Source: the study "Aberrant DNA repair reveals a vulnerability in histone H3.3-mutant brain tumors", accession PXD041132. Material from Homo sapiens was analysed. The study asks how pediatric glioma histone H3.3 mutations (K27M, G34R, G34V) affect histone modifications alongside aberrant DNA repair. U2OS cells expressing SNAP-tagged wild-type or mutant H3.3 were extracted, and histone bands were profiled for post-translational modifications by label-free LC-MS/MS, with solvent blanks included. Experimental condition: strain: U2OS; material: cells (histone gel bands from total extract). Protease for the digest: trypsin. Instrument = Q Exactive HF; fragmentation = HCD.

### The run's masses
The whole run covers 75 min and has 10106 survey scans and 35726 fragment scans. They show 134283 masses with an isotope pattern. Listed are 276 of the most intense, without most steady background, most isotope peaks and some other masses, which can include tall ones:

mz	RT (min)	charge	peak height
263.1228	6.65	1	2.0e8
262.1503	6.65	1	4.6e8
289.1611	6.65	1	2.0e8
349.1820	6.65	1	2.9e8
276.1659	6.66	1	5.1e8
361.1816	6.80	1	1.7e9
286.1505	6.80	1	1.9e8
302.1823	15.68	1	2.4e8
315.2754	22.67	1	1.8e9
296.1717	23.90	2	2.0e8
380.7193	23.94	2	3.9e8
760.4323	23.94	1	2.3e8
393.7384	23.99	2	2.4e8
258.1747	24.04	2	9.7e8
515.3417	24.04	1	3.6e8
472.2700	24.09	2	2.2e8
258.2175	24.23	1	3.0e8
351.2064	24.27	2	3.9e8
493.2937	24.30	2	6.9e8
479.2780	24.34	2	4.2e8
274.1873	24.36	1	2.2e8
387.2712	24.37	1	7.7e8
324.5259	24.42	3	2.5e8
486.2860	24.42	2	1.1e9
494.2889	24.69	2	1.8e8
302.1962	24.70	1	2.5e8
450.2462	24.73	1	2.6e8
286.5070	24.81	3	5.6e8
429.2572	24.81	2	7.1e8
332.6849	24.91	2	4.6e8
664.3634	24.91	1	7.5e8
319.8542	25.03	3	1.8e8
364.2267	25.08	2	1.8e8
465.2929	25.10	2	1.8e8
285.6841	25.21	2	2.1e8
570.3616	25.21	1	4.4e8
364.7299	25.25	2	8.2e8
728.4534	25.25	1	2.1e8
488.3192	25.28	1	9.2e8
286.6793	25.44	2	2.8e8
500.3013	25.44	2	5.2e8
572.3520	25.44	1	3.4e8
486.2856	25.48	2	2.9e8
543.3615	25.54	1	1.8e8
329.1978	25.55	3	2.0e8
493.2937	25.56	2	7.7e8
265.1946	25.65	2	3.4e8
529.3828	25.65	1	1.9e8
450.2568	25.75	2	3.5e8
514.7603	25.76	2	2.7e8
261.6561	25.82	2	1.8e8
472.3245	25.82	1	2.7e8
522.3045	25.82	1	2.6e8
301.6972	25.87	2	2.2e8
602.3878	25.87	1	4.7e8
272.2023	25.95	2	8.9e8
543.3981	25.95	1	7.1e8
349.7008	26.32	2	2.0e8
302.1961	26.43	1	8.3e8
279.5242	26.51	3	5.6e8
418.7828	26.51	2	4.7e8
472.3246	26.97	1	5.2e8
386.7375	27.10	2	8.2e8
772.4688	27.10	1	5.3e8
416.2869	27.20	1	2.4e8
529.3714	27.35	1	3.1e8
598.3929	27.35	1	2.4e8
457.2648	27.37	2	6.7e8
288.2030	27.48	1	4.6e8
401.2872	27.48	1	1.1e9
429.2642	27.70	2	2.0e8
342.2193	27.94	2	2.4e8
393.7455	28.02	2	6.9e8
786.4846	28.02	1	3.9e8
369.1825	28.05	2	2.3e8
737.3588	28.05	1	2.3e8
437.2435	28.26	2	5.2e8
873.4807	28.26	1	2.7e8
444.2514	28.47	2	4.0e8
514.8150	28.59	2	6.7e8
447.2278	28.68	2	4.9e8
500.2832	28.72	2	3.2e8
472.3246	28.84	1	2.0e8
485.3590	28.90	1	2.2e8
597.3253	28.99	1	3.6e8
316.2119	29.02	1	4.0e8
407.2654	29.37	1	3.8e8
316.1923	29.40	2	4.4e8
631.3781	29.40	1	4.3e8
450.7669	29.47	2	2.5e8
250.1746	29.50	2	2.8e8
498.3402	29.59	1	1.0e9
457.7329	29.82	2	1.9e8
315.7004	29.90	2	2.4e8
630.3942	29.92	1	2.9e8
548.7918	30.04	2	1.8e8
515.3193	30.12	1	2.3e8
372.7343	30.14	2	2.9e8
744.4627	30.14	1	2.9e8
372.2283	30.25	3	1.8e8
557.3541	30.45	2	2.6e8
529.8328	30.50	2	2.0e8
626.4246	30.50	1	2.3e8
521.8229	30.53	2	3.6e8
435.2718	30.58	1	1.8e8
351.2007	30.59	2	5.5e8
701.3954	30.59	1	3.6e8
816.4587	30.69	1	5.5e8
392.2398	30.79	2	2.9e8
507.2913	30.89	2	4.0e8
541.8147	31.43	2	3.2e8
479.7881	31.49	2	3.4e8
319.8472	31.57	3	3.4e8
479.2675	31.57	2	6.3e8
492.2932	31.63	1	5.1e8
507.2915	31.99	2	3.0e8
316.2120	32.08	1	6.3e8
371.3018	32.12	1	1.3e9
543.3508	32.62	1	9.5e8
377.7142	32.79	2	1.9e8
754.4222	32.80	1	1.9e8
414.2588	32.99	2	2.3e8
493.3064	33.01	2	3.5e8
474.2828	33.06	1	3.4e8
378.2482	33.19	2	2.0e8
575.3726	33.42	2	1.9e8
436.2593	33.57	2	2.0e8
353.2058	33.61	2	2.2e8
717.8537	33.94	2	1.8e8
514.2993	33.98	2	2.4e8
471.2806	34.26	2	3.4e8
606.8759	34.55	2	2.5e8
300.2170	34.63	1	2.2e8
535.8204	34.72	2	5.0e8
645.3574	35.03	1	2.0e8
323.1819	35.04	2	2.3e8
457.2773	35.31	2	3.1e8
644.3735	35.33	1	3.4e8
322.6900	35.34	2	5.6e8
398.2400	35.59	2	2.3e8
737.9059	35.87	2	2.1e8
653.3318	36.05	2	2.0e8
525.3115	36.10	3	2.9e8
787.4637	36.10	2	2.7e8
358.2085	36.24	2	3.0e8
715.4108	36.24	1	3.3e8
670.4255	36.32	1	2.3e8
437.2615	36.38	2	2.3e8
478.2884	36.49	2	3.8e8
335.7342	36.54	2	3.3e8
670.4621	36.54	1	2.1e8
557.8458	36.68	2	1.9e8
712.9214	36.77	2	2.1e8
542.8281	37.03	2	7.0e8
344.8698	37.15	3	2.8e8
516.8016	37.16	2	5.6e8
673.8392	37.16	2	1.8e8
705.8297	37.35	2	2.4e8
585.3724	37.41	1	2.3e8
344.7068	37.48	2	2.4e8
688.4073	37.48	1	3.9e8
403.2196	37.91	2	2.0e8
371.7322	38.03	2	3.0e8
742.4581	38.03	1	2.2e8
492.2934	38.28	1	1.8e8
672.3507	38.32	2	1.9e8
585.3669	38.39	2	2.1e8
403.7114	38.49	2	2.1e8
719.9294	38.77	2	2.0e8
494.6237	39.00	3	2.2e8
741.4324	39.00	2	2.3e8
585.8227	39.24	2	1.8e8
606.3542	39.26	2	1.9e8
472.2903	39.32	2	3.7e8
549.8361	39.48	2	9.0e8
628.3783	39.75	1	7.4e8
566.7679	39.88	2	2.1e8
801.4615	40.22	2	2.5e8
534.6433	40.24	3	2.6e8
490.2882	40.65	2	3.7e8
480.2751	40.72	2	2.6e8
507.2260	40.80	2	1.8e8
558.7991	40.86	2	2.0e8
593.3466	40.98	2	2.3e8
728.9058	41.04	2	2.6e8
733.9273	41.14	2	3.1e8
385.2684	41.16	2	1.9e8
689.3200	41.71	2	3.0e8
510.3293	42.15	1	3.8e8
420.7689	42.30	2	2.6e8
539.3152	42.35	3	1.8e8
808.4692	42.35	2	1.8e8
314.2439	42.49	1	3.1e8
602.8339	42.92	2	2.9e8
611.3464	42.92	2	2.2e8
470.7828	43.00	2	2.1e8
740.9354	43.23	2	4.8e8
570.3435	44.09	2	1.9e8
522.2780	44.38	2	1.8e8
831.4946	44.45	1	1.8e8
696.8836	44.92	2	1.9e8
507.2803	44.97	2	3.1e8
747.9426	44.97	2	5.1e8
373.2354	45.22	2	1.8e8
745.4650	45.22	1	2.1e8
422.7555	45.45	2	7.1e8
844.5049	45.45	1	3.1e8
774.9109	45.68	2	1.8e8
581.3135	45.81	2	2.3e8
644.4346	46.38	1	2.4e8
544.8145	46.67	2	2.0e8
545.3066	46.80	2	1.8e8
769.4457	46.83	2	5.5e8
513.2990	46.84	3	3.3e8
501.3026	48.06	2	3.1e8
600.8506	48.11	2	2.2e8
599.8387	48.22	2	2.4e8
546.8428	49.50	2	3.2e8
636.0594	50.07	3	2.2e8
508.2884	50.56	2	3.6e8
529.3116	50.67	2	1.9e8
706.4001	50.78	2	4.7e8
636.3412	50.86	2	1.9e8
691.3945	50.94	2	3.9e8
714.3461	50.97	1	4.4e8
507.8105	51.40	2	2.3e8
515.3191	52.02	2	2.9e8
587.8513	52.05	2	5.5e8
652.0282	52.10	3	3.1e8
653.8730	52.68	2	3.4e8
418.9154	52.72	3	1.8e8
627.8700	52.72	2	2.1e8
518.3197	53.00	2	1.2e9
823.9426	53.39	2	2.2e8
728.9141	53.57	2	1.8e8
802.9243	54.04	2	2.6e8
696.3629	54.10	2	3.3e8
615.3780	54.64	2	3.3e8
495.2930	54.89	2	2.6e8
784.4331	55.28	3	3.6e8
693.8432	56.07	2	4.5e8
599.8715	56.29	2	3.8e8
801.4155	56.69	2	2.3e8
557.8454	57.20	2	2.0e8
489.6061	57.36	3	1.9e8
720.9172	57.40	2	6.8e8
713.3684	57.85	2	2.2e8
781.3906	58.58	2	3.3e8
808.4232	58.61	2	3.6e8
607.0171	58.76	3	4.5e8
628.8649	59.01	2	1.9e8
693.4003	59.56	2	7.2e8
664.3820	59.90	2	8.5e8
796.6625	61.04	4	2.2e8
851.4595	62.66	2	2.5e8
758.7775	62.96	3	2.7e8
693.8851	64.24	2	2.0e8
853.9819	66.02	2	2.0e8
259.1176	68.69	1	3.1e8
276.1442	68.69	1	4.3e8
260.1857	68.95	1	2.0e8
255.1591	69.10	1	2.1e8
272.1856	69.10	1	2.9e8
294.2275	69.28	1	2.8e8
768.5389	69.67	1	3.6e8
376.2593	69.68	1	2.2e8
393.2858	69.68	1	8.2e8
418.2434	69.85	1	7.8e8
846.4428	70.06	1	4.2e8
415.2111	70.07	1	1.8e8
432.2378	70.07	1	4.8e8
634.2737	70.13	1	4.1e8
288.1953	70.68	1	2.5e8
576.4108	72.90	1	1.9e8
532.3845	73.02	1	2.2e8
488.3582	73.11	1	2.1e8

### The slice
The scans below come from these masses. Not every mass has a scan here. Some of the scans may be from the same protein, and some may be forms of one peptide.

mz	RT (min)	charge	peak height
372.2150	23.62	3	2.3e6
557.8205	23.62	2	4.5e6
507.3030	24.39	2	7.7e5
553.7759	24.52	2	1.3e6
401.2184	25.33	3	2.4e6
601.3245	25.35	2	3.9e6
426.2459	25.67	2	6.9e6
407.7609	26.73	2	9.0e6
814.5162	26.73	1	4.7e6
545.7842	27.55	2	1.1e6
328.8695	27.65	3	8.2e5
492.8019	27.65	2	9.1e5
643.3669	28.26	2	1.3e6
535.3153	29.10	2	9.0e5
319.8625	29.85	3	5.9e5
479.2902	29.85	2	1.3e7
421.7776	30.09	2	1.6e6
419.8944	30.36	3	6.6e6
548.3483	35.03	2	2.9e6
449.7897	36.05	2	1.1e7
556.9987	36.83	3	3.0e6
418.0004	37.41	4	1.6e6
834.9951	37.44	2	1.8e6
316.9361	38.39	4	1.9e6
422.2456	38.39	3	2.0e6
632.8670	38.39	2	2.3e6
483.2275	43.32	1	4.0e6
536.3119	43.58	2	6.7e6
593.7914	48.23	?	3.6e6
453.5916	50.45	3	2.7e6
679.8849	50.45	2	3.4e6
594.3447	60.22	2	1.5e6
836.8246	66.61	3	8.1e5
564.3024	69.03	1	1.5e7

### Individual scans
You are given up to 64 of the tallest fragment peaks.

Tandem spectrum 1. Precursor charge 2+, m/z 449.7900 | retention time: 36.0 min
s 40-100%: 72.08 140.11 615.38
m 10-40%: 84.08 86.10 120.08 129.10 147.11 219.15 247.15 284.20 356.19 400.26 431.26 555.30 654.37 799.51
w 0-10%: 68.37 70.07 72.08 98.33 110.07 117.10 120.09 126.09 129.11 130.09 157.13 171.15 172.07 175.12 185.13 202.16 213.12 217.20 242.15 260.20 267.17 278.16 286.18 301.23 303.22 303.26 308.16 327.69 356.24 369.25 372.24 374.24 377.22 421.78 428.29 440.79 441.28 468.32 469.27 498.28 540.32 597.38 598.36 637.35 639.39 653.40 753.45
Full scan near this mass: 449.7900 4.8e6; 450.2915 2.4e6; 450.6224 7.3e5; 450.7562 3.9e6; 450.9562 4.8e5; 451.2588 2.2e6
Peptide: VK[+56.0262]K[+56.0262]GNLK (90%)
Source protein: Large ribosomal subunit protein eL6 (RPL6, Q02878)
Peak labels:
72.08 → imm. V
615.38 → y5
84.08 → imm. K-NH3
400.26 → y6 2+
431.26 → y4
799.51 → y6
129.10 → y1-H2O
284.20 → b2
356.19 → internal-K[+56.0262]GN
147.11 → y1
86.10 → imm. L/I
469.27 → internal-K[+56.0262]GNL
130.09 → y1-NH3
267.17 → b2-NH3
260.20 → y2
468.32 → b3
369.25 → internal-K[+56.0262]K[+56.0262]
598.36 → y5-NH3
242.15 → internal-K[+56.0262]G
374.24 → y3
172.07 → internal-GN
440.79 → precursor-H2O 2+

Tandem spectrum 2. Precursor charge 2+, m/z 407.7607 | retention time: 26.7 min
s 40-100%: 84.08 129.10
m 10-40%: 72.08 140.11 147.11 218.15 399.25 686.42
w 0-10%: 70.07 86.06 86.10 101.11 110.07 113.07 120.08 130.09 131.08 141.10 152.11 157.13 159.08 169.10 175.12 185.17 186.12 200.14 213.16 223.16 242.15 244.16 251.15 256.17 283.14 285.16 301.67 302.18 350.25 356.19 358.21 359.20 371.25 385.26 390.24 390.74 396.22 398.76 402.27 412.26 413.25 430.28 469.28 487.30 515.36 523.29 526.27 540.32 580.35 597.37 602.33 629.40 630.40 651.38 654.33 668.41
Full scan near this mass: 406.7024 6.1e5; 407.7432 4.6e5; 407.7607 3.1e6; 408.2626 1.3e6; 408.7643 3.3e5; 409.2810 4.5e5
Peptide: KGNLK[+56.0262]AK (90%)
Source protein: Large ribosomal subunit protein eL6 (RPL6, Q02878)
Peak labels:
84.08 → imm. K-NH3
129.10 → y1-H2O
399.25 → precursor-NH3 2+
686.42 → y6
147.11 → y1
218.15 → y2
402.27 → y3
86.10 → imm. L/I
130.09 → y1-NH3
398.76 → precursor-H2O 2+
101.11 → a1
469.28 → internal-GNLK[+56.0262]
629.40 → y5
200.14 → y2-H2O
515.36 → y4
413.25 → b4
169.10 → b2-NH3
285.16 → internal-GNL
283.14 → b3-NH3
396.22 → b4-NH3
412.26 → internal-NLK[+56.0262]
668.41 → b6
186.12 → b2
597.37 → b5
580.35 → b5-NH3
651.38 → b6-NH3
385.26 → a4

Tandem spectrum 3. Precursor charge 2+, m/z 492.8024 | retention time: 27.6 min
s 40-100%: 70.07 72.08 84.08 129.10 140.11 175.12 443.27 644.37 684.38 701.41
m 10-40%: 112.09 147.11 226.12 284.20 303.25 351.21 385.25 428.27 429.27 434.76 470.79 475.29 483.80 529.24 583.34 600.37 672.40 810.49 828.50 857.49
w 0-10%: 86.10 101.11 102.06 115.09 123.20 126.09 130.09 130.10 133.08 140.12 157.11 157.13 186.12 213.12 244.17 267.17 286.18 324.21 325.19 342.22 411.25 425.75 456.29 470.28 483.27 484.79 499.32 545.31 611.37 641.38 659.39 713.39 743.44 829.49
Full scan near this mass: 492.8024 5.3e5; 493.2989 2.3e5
Peptide: VK[+56.0262]TTAPRR (90%)
Source protein: Vesicle-associated membrane protein-associated protein A (VAPA, Q9P0L0) (or a close relative)
Peak labels:
175.12 → y1
72.08 → imm. V
701.41 → y6
684.38 → y6-NH3
70.07 → imm. P
443.27 → y7 2+
284.20 → b2
483.80 → precursor-H2O 2+
112.09 → imm. R-NH3
583.34 → y5-NH3
600.37 → y5
385.25 → b3
434.76 → y7-NH3 2+
810.49 → b7
428.27 → y3
351.21 → y6 2+
411.25 → y3-NH3
267.17 → b2-NH3
286.18 → internal-K[+56.0262]T
499.32 → y4
157.11 → y1-H2O

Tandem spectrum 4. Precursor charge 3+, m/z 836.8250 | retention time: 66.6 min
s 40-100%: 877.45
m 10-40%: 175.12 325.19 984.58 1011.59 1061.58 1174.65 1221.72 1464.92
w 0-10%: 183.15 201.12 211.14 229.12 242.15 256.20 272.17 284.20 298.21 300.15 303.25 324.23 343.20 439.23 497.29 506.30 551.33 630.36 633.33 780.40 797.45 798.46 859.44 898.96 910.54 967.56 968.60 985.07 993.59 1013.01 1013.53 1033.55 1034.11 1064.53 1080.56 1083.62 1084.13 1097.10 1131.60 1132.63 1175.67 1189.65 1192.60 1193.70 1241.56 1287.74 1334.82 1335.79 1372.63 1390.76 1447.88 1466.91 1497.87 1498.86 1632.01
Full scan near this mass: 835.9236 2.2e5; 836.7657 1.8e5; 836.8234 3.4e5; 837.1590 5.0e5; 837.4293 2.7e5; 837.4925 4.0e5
Peptide: REVEVK[+56.0262]LTPLILK[+56.0262]PFGNSISR (90%)
Source protein: Delta(14)-sterol reductase LBR (LBR, Q14739)
Peak labels:
877.45 → y8
1011.59 → b8
1061.58 → y9
1174.65 → y10
1221.72 → b10
175.12 → y1
1334.82 → b11
993.59 → b8-H2O
211.14 → internal-PL
910.54 → b7
439.23 → y8 2+
1447.88 → b12
1497.87 → y13
797.45 → b6
201.12 → internal-SI
780.40 → y7
256.20 → internal-VK[+56.0262]-CO
497.29 → b8-H2O 2+
298.21 → internal-K[+56.0262]L
229.12 → internal-EV
183.15 → internal-PL-CO
1632.01 → b13
506.30 → b8 2+
633.33 → y6
859.44 → y8-H2O
284.20 → internal-VK[+56.0262]
1287.74 → y11
324.23 → internal-PLI

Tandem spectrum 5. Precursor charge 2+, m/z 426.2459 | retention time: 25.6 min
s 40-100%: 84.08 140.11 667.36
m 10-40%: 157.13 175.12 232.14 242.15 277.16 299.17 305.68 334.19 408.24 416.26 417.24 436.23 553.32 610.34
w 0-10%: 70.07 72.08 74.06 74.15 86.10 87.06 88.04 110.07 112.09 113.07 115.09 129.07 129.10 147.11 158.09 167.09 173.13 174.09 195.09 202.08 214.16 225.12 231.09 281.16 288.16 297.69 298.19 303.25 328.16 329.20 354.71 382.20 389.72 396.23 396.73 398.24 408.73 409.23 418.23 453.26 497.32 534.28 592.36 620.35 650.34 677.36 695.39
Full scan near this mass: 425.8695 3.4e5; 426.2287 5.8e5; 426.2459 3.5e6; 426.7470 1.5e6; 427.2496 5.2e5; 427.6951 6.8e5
Peptide: [+56.0262]-KGGHK[+56.0262]GR (50%) / K[+56.0262]GGHK[+56.0262]GR (40%)
Too few site-determining ions to place the modification firmly.
Source protein: 28 kDa heat- and acid-stable phosphoprotein (PDAP1, Q13442)
Peak labels, taking the likeliest candidate:
84.08 → imm. K-NH3
667.36 → y6
232.14 → y2
610.34 → y5
416.26 → y3
334.19 → y6 2+
175.12 → y1
417.24 → precursor-H2O 2+
553.32 → y4
157.13 → a1
277.16 → y4 2+
305.68 → y5 2+
299.17 → b3
408.24 → a4
242.15 → b2
436.23 → b4
214.16 → a2
110.07 → imm. H
112.09 → imm. R-NH3
620.35 → b5
650.34 → y6-NH3
592.36 → a5
195.09 → internal-GH
158.09 → y1-NH3
281.16 → b3-H2O
167.09 → internal-GH-CO
225.12 → b2-NH3

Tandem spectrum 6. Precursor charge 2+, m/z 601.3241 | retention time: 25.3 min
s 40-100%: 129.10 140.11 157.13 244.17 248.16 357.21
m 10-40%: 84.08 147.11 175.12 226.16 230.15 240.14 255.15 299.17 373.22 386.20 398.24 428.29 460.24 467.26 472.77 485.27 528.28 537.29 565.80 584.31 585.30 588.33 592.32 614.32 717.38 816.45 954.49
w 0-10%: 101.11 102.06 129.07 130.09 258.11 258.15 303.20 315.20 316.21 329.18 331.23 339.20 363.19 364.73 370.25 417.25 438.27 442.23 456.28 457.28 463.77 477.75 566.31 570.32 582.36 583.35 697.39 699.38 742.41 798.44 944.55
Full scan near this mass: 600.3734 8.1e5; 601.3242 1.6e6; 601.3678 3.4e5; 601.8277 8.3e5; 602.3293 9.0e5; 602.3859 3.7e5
Peptide: AGEKVEKPDTK (99%)
Source protein: Large ribosomal subunit protein eL6 (RPL6, Q02878)
Peak labels:
129.10 → y1-H2O
248.16 → y2
357.21 → internal-EKV
84.08 → imm. K-NH3
954.49 → b9
460.24 → y4
816.45 → y7
592.32 → precursor-H2O 2+
717.38 → y6
485.27 → b5
147.11 → y1
614.32 → b6
472.77 → y8 2+
240.14 → internal-EK-H2O
588.33 → y5
226.16 → internal-KP
386.20 → b4
230.15 → y2-H2O
467.26 → b5-H2O
565.80 → y10 2+
442.23 → y4-H2O
129.07 → b2
742.41 → b7
102.06 → imm. E
258.11 → b3
477.75 → b9 2+
944.55 → y8
130.09 → y1-NH3
457.28 → a5
798.44 → y7-H2O
339.20 → internal-EKV-H2O
363.19 → y3
570.32 → y5-H2O
101.11 → imm. K
258.15 → internal-EK
463.77 → y8-H2O 2+

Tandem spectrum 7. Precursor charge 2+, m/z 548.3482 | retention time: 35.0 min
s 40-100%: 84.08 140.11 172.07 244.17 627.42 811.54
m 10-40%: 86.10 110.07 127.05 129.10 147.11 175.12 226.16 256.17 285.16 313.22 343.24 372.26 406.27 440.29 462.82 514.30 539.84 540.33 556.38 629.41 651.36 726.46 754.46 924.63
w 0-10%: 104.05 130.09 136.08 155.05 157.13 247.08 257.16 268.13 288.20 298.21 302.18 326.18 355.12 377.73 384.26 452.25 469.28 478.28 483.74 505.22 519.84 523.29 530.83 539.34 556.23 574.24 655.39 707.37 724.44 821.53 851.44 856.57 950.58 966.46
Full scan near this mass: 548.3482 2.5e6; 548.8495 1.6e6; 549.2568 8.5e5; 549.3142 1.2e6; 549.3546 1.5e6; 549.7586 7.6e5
Peptide: GNLK[+56.0262]AK[+56.0262]KPK (90%)
Source protein: Large ribosomal subunit protein eL6 (RPL6, Q02878)
Peak labels:
627.42 → y5
84.08 → imm. K-NH3
172.07 → b2
244.17 → y2
811.54 → y6
86.10 → imm. L/I
462.82 → y7 2+
129.10 → y1-H2O
256.17 → internal-K[+56.0262]A
147.11 → y1
406.27 → y6 2+
372.26 → y3
539.84 → precursor-NH3 2+
556.38 → y4
313.22 → internal-K[+56.0262]K
285.16 → b3
440.29 → internal-K[+56.0262]AK[+56.0262]
924.63 → y7
226.16 → y2-H2O
155.05 → b2-NH3
469.28 → b4
130.09 → y1-NH3
298.21 → internal-LK[+56.0262]
519.84 → y8 2+
724.44 → b6
384.26 → internal-AK[+56.0262]K
452.25 → b4-NH3
539.34 → precursor-H2O 2+
268.13 → b3-NH3
523.29 → b5-NH3
257.16 → a3

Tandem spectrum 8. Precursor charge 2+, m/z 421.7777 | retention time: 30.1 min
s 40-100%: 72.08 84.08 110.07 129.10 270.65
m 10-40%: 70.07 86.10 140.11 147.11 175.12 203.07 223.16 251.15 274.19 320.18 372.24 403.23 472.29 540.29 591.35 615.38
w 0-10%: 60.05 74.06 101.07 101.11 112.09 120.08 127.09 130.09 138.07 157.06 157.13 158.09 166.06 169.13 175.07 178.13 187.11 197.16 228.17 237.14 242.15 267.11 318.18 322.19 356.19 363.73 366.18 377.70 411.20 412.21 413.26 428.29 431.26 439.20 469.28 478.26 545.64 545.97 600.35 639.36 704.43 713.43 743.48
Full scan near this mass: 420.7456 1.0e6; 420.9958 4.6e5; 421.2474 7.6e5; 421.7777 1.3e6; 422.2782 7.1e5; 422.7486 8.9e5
Compared with scan 1, the neutral mass is about 56.02 Da lighter. Shared peaks include that scan's y1, y4 and y5. Shifted by that mass, divided by the ion's charge: that scan's b2 to 228.17, y6 to 743.48, y6 2+ to 372.24.
Peptide: VKK[+56.0262]GNLK (55%) / other (45%)
Source protein: Large ribosomal subunit protein eL6 (RPL6, Q02878), if the peptide is right
Peak labels:
129.10 → y1-H2O
72.08 → imm. V
84.08 → imm. K-NH3
372.24 → y6 2+
615.38 → y5
147.11 → y1
86.10 → imm. L/I
431.26 → y4
130.09 → y1-NH3
356.19 → internal-K[+56.0262]GN
101.11 → imm. K
228.17 → b2
469.28 → internal-K[+56.0262]GNL
363.73 → y6-NH3 2+
743.48 → y6
413.26 → precursor-NH3 2+

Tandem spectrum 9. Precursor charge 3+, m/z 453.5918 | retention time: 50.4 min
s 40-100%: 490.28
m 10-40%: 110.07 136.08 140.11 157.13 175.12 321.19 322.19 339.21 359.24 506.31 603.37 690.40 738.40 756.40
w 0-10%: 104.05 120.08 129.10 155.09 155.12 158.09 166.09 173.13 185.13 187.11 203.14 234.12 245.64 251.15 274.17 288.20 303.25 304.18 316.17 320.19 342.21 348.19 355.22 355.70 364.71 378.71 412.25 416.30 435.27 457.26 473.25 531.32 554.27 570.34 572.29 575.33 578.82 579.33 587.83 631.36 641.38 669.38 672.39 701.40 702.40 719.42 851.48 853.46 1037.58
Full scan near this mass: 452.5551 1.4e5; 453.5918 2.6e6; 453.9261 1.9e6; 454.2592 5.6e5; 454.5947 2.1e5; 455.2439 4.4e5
Peptide: ALHK[+56.0262]YSLMK[+56.0262]R (90%)
Source protein: Sorting nexin-8 (SNX8, Q9Y5X2)
Peak labels:
490.28 → y3
603.37 → y4
359.24 → y2
136.08 → imm. Y
322.19 → b3
175.12 → y1
690.40 → y5
506.31 → b4
157.13 → a2
110.07 → imm. H
738.40 → b6-H2O
756.40 → b6
342.21 → y2-NH3
104.05 → imm. M
672.39 → y5-H2O
669.38 → b5
378.71 → b6 2+
245.64 → y3 2+
473.25 → y3-NH3
853.46 → y6
435.27 → internal-LHK[+56.0262]
587.83 → y8 2+
185.13 → b2
1037.58 → y7
251.15 → internal-LH
641.38 → a5
316.17 → internal-MK[+56.0262]
348.19 → internal-K[+56.0262]Y
579.33 → y8-H2O 2+ isotope
158.09 → y1-NH3
304.18 → b3-H2O
572.29 → internal-HK[+56.0262]YS
578.82 → y8-H2O 2+
851.48 → b7-H2O

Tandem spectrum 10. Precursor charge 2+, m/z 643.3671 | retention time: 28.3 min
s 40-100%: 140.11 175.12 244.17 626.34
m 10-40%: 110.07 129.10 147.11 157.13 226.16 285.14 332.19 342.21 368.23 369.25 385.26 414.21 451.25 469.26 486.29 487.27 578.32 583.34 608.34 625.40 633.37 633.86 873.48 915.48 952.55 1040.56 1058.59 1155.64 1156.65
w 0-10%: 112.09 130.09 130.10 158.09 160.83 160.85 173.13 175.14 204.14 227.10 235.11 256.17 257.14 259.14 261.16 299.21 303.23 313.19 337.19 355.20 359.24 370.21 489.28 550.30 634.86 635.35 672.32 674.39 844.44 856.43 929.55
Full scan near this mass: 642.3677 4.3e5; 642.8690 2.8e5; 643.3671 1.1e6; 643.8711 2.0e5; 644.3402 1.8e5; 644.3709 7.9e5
Peptide: KPEAK[+56.0262]KVDAGGK isolated at M+2 (80%) / KPEAKK[+56.0262]VDAGGK isolated at M+2 (10%)
Too few site-determining ions to place the modification firmly.
Source protein: Large ribosomal subunit protein eL6 (RPL6, Q02878)
Peak labels, taking the likeliest candidate:
129.10 → y1-H2O
332.19 → y4
578.32 → y11 2+
633.86 → precursor-NH3 2+
226.16 → b2
147.11 → y1
1156.65 → y11 isotope
1155.64 → y11
633.37 → precursor-H2O 2+
1058.59 → y10
952.55 → b8
261.16 → y3
674.39 → y7
130.09 → y1-NH3
929.55 → y9
355.20 → b3
204.14 → y2
337.19 → b3-H2O

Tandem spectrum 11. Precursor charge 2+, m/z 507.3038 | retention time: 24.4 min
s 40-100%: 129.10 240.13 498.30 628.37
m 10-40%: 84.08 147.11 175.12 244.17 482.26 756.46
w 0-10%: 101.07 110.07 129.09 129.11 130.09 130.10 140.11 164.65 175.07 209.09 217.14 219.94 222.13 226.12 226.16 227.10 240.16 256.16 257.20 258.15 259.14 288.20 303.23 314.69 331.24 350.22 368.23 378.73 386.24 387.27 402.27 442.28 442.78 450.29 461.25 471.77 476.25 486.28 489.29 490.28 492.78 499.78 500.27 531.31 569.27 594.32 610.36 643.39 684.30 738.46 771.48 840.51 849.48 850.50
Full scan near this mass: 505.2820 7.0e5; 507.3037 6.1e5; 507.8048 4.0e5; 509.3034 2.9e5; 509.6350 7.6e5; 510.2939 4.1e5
Peptide: EKKPEAK[+56.0262]K (90%)
Source protein: Large ribosomal subunit protein eL6 (RPL6, Q02878)
Peak labels:
129.10 → y1-H2O
628.37 → y5
498.30 → precursor-H2O 2+
240.13 → b2-H2O
84.08 → imm. K-NH3
756.46 → y6
147.11 → y1
482.26 → internal-PEAK[+56.0262]
368.23 → b3-H2O
442.78 → y7 2+
378.73 → y6 2+
402.27 → y3
130.09 → y1-NH3
331.24 → y2
610.36 → y5-H2O
849.48 → b7-H2O
257.20 → internal-KK
386.24 → b3
226.16 → internal-KP
531.31 → y4
209.09 → internal-PE-H2O
738.46 → y6-H2O
594.32 → b5-H2O
256.16 → internal-AK[+56.0262]
258.15 → b2
227.10 → internal-PE
314.69 → y5 2+

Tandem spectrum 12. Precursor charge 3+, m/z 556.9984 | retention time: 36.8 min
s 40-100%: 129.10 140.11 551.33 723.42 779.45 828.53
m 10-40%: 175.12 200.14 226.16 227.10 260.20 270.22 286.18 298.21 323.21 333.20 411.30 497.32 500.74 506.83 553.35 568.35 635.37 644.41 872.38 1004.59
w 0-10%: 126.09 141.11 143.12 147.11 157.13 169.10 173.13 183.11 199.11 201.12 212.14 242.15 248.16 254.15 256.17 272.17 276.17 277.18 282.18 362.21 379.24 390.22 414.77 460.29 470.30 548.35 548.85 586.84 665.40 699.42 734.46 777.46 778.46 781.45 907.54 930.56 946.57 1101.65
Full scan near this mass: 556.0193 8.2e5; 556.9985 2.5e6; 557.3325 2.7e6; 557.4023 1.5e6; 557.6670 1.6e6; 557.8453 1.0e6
Peptide: LSAKPAPPKPEPK[+56.0262]PR (70%) / LSAKPAPPK[+56.0262]PEPKPR (15%)
Too few site-determining ions to place the modification firmly.
Source protein: High mobility group nucleosome-binding domain-containing protein 3 (HMGN3, Q15651)
Peak labels, taking the likeliest candidate:
551.33 → y9 2+
779.45 → y6
553.35 → y4
323.21 → internal-PPK
568.35 → b6
635.37 → y11 2+
333.20 → b7 2+
1004.59 → y8
175.12 → y1
390.22 → y6 2+
665.40 → b7
778.46 → y14 2+
183.11 → b2-H2O
254.15 → b3-H2O
276.17 → b6-NH3 2+
201.12 → b2
907.54 → y7
272.17 → y2
173.13 → a2
1101.65 → y9
699.42 → b13 2+
586.84 → y10 2+
379.24 → internal-PK[+56.0262]P
277.18 → y4 2+

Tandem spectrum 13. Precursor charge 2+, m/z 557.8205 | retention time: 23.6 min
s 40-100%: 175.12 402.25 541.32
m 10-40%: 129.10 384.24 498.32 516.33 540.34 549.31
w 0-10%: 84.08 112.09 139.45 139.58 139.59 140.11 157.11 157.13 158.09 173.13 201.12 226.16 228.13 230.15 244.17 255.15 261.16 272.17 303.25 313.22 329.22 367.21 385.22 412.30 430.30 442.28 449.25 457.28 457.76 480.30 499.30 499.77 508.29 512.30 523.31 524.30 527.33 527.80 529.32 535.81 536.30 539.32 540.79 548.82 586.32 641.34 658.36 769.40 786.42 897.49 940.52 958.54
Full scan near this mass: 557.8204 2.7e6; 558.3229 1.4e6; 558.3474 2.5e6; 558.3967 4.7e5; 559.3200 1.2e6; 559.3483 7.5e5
Peptide: VTKQEPTRR (99%)
Source protein: High mobility group nucleosome-binding domain-containing protein 3 (HMGN3, Q15651)
Peak labels:
175.12 → y1
549.31 → precursor-NH3 2+
529.32 → y4
457.76 → y7 2+
548.82 → precursor-H2O 2+
940.52 → b8
508.29 → y8 2+
769.40 → y6-NH3
84.08 → imm. K-NH3
112.09 → imm. R-NH3
449.25 → y7-NH3 2+
512.30 → y4-NH3
586.32 → b5
173.13 → a2
641.34 → y5-NH3
457.28 → b4
157.11 → y1-H2O
786.42 → y6
658.36 → y5
499.77 → y8-NH3 2+
201.12 → b2
897.49 → y7-NH3
158.09 → y1-NH3
329.22 → b3

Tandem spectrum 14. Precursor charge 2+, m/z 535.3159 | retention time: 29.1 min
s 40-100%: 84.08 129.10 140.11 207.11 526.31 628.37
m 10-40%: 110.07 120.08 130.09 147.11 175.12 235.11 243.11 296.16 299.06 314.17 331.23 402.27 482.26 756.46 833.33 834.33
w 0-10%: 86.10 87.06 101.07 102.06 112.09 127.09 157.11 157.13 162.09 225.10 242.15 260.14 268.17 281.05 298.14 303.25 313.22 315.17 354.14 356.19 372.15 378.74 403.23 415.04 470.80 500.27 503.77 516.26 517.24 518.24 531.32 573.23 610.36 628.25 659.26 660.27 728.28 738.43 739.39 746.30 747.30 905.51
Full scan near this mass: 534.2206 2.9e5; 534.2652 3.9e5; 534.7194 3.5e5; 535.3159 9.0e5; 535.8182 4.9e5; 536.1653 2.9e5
Compared with scan 11, the neutral mass is about 56.02 Da heavier. Shared peaks include scan 11's y1, y2, y3, y4, y5, y6 and y6 2+. Moved by the same mass, divided by the ion's charge: scan 11's b2 to 314.17, y7 2+ to 470.80.
Peptide: EK[+56.0262]KPEAK[+56.0262]K (90%)
Source protein: Large ribosomal subunit protein eL6 (RPL6, Q02878)
Peak labels:
628.37 → y5
129.10 → y1-H2O
526.31 → precursor-H2O 2+
84.08 → imm. K-NH3
296.16 → b2-H2O
756.46 → y6
147.11 → y1
402.27 → y3
314.17 → b2
482.26 → internal-PEAK[+56.0262]
331.23 → y2
130.09 → y1-NH3
470.80 → y7 2+
610.36 → y5-H2O
378.74 → y6 2+
102.06 → a1
313.22 → y2-H2O
531.32 → y4
905.51 → b7-H2O
298.14 → internal-PEA
739.39 → b6

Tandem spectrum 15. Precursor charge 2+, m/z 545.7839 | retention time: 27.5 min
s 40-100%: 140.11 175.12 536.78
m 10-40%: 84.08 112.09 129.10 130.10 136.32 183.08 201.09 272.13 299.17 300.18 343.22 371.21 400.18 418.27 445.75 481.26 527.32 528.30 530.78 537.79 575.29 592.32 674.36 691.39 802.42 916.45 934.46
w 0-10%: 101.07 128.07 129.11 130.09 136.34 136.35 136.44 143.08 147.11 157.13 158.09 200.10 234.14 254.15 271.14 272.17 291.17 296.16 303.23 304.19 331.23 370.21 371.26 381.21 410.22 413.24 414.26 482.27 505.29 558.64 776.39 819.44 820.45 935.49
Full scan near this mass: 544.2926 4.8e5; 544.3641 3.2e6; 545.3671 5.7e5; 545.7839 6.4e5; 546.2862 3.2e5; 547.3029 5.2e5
Peptide: [+42.0106]-SAAQVSSSRR (99%)
Source protein: Probable E3 ubiquitin-protein ligase IRF2BPL (IRF2BPL, Q9H1B7)
Peak labels:
175.12 → y1
536.78 → precursor-H2O 2+
272.13 → b3
183.08 → b2-H2O
575.29 → y5-NH3
299.17 → internal-AQV
674.36 → y6-NH3
201.09 → b2
112.09 → imm. R-NH3
481.26 → y9 2+
400.18 → b4
802.42 → y7-NH3
592.32 → y5
445.75 → y8 2+
691.39 → y6
916.45 → b9
101.07 → imm. Q
410.22 → y7 2+
158.09 → y1-NH3
200.10 → internal-AQ
505.29 → y4
819.44 → y7
271.14 → internal-AAQ
129.11 → imm. R
143.08 → internal-AA
370.21 → internal-AAQV

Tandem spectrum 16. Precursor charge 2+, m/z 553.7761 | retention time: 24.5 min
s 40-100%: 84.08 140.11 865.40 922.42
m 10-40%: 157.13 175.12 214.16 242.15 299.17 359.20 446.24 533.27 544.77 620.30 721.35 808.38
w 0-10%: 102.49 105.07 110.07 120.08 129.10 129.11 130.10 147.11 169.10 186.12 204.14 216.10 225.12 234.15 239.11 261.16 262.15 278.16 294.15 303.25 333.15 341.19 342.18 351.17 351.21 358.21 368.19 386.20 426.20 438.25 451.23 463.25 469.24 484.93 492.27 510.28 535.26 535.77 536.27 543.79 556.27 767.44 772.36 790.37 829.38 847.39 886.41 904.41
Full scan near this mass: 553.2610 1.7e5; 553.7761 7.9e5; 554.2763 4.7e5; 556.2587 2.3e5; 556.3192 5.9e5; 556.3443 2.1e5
Peptide: K[+56.0262]GGSTSSSPSR (85%) / other (15%)
Source protein: Delta(14)-sterol reductase LBR (LBR, Q14739)
Peak labels:
922.42 → y10
865.40 → y9
620.30 → y6
299.17 → b3
242.15 → b2
721.35 → y7
157.13 → a1
808.38 → y8
359.20 → y3
175.12 → y1
533.27 → y5
214.16 → a2
544.77 → precursor-H2O 2+
446.24 → y4
386.20 → b4
904.41 → y10-H2O
368.19 → b4-H2O
342.18 → y3-NH3
358.21 → a4
847.39 → y9-H2O
790.37 → y8-H2O
262.15 → y2
469.24 → b5-H2O
556.27 → b6-H2O
225.12 → b2-NH3

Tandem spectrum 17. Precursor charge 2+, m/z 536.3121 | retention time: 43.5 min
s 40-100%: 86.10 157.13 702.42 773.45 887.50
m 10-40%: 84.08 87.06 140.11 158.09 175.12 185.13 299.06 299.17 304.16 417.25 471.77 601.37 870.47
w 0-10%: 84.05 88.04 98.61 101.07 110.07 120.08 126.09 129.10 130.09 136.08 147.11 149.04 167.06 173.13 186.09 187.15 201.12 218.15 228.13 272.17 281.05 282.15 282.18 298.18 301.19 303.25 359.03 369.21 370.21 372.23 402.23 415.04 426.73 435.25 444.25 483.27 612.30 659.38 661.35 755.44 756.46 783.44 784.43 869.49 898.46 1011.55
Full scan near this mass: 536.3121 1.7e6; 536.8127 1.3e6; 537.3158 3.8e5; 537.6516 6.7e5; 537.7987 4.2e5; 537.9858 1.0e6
Peptide: ALNATK[+56.0262]LER (90%)
Source protein: DDB1- and CUL4-associated factor 13 (DCAF13, Q9NV06)
Peak labels:
157.13 → a2
887.50 → y7
86.10 → imm. L/I
702.42 → y5
773.45 → y6
185.13 → b2
175.12 → y1
601.37 → y4
299.17 → b3
87.06 → imm. N
870.47 → y7-NH3
417.25 → y3
158.09 → y1-NH3
304.16 → y2
186.09 → internal-NA
228.13 → internal-LN
435.25 → y7-H2O 2+
869.49 → y7-H2O
755.44 → y6-H2O
370.21 → b4
84.05 → imm. E-H2O
282.15 → b3-NH3
444.25 → y7 2+
301.19 → y4 2+

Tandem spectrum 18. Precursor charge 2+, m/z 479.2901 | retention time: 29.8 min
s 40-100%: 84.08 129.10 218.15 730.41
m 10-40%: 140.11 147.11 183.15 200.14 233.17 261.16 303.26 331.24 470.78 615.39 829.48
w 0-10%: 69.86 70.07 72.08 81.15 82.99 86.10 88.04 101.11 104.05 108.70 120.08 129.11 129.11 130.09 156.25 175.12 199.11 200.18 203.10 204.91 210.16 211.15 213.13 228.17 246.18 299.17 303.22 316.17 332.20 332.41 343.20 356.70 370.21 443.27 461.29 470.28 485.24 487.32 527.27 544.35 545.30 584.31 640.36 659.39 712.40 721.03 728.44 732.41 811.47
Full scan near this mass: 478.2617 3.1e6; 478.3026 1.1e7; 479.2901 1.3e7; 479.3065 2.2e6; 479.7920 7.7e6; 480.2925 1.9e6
Peptide: no confident match

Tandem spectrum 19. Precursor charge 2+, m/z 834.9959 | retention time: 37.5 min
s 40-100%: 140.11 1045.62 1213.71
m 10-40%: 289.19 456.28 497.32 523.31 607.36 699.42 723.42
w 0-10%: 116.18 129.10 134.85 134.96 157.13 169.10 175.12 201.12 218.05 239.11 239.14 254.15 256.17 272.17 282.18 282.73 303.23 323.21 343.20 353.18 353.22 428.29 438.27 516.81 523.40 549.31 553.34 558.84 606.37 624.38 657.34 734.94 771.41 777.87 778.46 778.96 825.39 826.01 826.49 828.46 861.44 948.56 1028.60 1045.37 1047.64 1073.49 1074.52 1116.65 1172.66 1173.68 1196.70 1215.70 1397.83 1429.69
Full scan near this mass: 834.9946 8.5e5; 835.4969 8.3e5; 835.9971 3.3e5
Peptide: LSAK[+56.0262]PAPPKPEPKPR (90%)
Source protein: High mobility group nucleosome-binding domain-containing protein 3 (HMGN3, Q15651)
Peak labels:
1213.71 → y11
1045.62 → y9
523.31 → y9 2+
607.36 → y11 2+
497.32 → y4
456.28 → b4
723.42 → y6
323.21 → internal-PPK
343.20 → internal-SAK[+56.0262]
1116.65 → y10
948.56 → y8
256.17 → internal-AK[+56.0262]
201.12 → b2
734.94 → y13 2+
826.49 → precursor-NH3 2+
175.12 → y1
624.38 → b6
272.17 → y2
549.31 → internal-PPKPE
254.15 → b3-H2O
1397.83 → b13
428.29 → a4
606.37 → b6-H2O
438.27 → b4-H2O
169.10 → internal-PA
282.18 → internal-K[+56.0262]P
553.34 → b5
1028.60 → y9-NH3

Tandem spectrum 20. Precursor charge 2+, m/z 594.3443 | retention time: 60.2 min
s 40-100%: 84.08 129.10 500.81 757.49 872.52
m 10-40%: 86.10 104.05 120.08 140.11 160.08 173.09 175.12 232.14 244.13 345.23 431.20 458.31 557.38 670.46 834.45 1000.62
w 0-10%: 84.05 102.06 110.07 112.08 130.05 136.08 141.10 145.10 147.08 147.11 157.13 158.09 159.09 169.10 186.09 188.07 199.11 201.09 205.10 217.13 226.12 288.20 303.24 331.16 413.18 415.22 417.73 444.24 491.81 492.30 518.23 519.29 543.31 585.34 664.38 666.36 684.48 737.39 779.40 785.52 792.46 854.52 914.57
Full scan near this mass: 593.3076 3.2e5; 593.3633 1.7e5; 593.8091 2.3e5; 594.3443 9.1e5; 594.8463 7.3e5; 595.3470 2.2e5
Peptide: no reliable match

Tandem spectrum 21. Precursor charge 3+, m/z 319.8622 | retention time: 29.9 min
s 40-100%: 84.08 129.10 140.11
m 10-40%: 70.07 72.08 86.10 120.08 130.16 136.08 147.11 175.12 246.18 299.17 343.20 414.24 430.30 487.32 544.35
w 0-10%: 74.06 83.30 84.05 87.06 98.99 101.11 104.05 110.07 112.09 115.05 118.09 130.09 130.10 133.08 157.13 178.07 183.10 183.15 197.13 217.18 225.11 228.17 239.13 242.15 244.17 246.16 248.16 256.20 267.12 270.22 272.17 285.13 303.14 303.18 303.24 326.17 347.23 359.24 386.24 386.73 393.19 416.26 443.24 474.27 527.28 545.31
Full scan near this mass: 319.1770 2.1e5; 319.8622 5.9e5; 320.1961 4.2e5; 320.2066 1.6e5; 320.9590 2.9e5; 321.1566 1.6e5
Peptide: KVDAGGK[+56.0262]VK (90%)
Source protein: Large ribosomal subunit protein eL6 (RPL6, Q02878)
Peak labels:
84.08 → imm. K-NH3
129.10 → y1-H2O
72.08 → imm. V
147.11 → y1
487.32 → y4
343.20 → b3
246.18 → y2
414.24 → b4
430.30 → y3
544.35 → y5
299.17 → internal-GGK[+56.0262]
130.09 → y1-NH3
74.06 → y1 2+
244.17 → y4 2+
101.11 → a1
386.24 → a4
228.17 → b2
326.17 → b3-NH3

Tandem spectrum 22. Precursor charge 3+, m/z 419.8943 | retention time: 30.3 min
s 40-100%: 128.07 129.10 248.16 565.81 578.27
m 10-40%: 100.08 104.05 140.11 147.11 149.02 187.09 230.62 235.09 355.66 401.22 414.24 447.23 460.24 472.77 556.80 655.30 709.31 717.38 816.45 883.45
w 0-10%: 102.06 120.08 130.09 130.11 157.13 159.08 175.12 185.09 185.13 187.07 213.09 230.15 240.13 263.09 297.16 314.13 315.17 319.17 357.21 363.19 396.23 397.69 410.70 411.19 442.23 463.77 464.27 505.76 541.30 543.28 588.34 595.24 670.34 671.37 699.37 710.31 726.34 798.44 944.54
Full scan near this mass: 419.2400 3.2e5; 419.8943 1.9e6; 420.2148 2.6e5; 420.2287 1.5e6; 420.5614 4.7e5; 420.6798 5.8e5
Peptide: no peptide assigned

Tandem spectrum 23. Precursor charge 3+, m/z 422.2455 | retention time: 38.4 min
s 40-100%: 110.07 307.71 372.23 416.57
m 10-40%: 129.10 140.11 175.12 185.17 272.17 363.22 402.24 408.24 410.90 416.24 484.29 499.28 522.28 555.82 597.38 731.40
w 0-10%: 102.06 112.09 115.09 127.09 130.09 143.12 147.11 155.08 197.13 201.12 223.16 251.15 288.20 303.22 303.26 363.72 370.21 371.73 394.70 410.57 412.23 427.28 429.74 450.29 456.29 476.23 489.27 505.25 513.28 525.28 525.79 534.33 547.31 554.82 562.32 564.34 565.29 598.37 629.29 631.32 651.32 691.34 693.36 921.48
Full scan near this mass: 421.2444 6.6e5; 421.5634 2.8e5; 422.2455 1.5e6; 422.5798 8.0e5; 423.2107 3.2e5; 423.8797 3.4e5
Peptide: HLRDEGLRLR (99%)
Source protein: Vesicle-associated membrane protein-associated protein A (VAPA, Q9P0L0)
Peak labels:
372.23 → y6 2+
416.57 → precursor-NH3 3+
110.07 → imm. H
307.71 → y5 2+
522.28 → b4
555.82 → y9-NH3 2+
175.12 → y1
597.38 → y5-NH3
363.22 → y6-H2O 2+
416.24 → precursor-H2O 3+
499.28 → y8-NH3 2+
564.34 → y9 2+
223.16 → a2
505.25 → b4-NH3
651.32 → b5
489.27 → b8 2+
251.15 → b2
288.20 → y2
429.74 → y7 2+
112.09 → imm. R-NH3
427.28 → y3-NH3
102.06 → imm. E

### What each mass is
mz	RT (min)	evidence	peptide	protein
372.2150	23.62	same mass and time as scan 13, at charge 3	VTKQEPTRR	HMGN3
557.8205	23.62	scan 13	VTKQEPTRR	HMGN3
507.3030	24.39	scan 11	EKKPEAK[+56.0262]K	RPL6
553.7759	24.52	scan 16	K[+56.0262]GGSTSSSPSR	LBR
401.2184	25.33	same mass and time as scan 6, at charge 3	AGEKVEKPDTK	RPL6
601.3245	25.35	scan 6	AGEKVEKPDTK	RPL6
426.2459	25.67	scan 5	[+56.0262]-KGGHK[+56.0262]GR (site uncertain)	PDAP1
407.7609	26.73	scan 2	KGNLK[+56.0262]AK	RPL6
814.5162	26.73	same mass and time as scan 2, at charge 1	KGNLK[+56.0262]AK	RPL6
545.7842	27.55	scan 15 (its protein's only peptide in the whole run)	[+42.0106]-SAAQVSSSRR	IRF2BPL (rests on one peptide)
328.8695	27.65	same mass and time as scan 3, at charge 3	VK[+56.0262]TTAPRR	VAPA (or a close relative)
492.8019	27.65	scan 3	VK[+56.0262]TTAPRR	VAPA (or a close relative)
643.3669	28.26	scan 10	KPEAK[+56.0262]KVDAGGK isolated at M+2 (site uncertain)	RPL6
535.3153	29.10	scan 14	EK[+56.0262]KPEAK[+56.0262]K	RPL6
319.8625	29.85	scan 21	KVDAGGK[+56.0262]VK	RPL6
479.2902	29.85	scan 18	unknown	-
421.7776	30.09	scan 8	VKK[+56.0262]GNLK (uncertain)	RPL6, if the peptide is right
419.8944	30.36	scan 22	unknown	-
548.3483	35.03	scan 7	GNLK[+56.0262]AK[+56.0262]KPK	RPL6
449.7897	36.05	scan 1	VK[+56.0262]K[+56.0262]GNLK	RPL6
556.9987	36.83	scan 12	LSAKPAPPKPEPK[+56.0262]PR (site uncertain)	HMGN3
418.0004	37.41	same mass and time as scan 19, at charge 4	LSAK[+56.0262]PAPPKPEPKPR	HMGN3
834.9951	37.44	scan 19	LSAK[+56.0262]PAPPKPEPKPR	HMGN3
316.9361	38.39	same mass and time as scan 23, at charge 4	HLRDEGLRLR	VAPA
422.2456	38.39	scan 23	HLRDEGLRLR	VAPA
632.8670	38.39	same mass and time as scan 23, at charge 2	HLRDEGLRLR	VAPA
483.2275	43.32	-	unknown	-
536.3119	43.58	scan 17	ALNATK[+56.0262]LER	DCAF13
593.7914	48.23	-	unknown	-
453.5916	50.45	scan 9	ALHK[+56.0262]YSLMK[+56.0262]R	SNX8
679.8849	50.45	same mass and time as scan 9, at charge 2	ALHK[+56.0262]YSLMK[+56.0262]R	SNX8
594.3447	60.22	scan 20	unknown	-
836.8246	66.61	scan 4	REVEVK[+56.0262]LTPLILK[+56.0262]PFGNSISR	LBR
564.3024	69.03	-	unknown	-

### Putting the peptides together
- Scans 1, 2, 6, 7, 10, 11, 14 and 21: 7 peptides of Large ribosomal subunit protein eL6 (RPL6, Q02878). These scans cover residues 2-38 of its 288 residues. Scan 8 may belong here too.
- Scans 3 and 23: 2 peptides of Vesicle-associated membrane protein-associated protein A (VAPA, Q9P0L0). These scans cover residues 51-58 and 195-204 of its 249 residues. 1 of the peptides could also come from a close relative.
- Scans 4 and 16: 2 peptides of Delta(14)-sterol reductase LBR (LBR, Q14739). These scans cover residues 64-74 and 111-131 of its 615 residues.
- Scans 12, 13 and 19: 2 peptides of High mobility group nucleosome-binding domain-containing protein 3 (HMGN3, Q15651). These scans cover residues 18-26 and 30-44 of its 99 residues.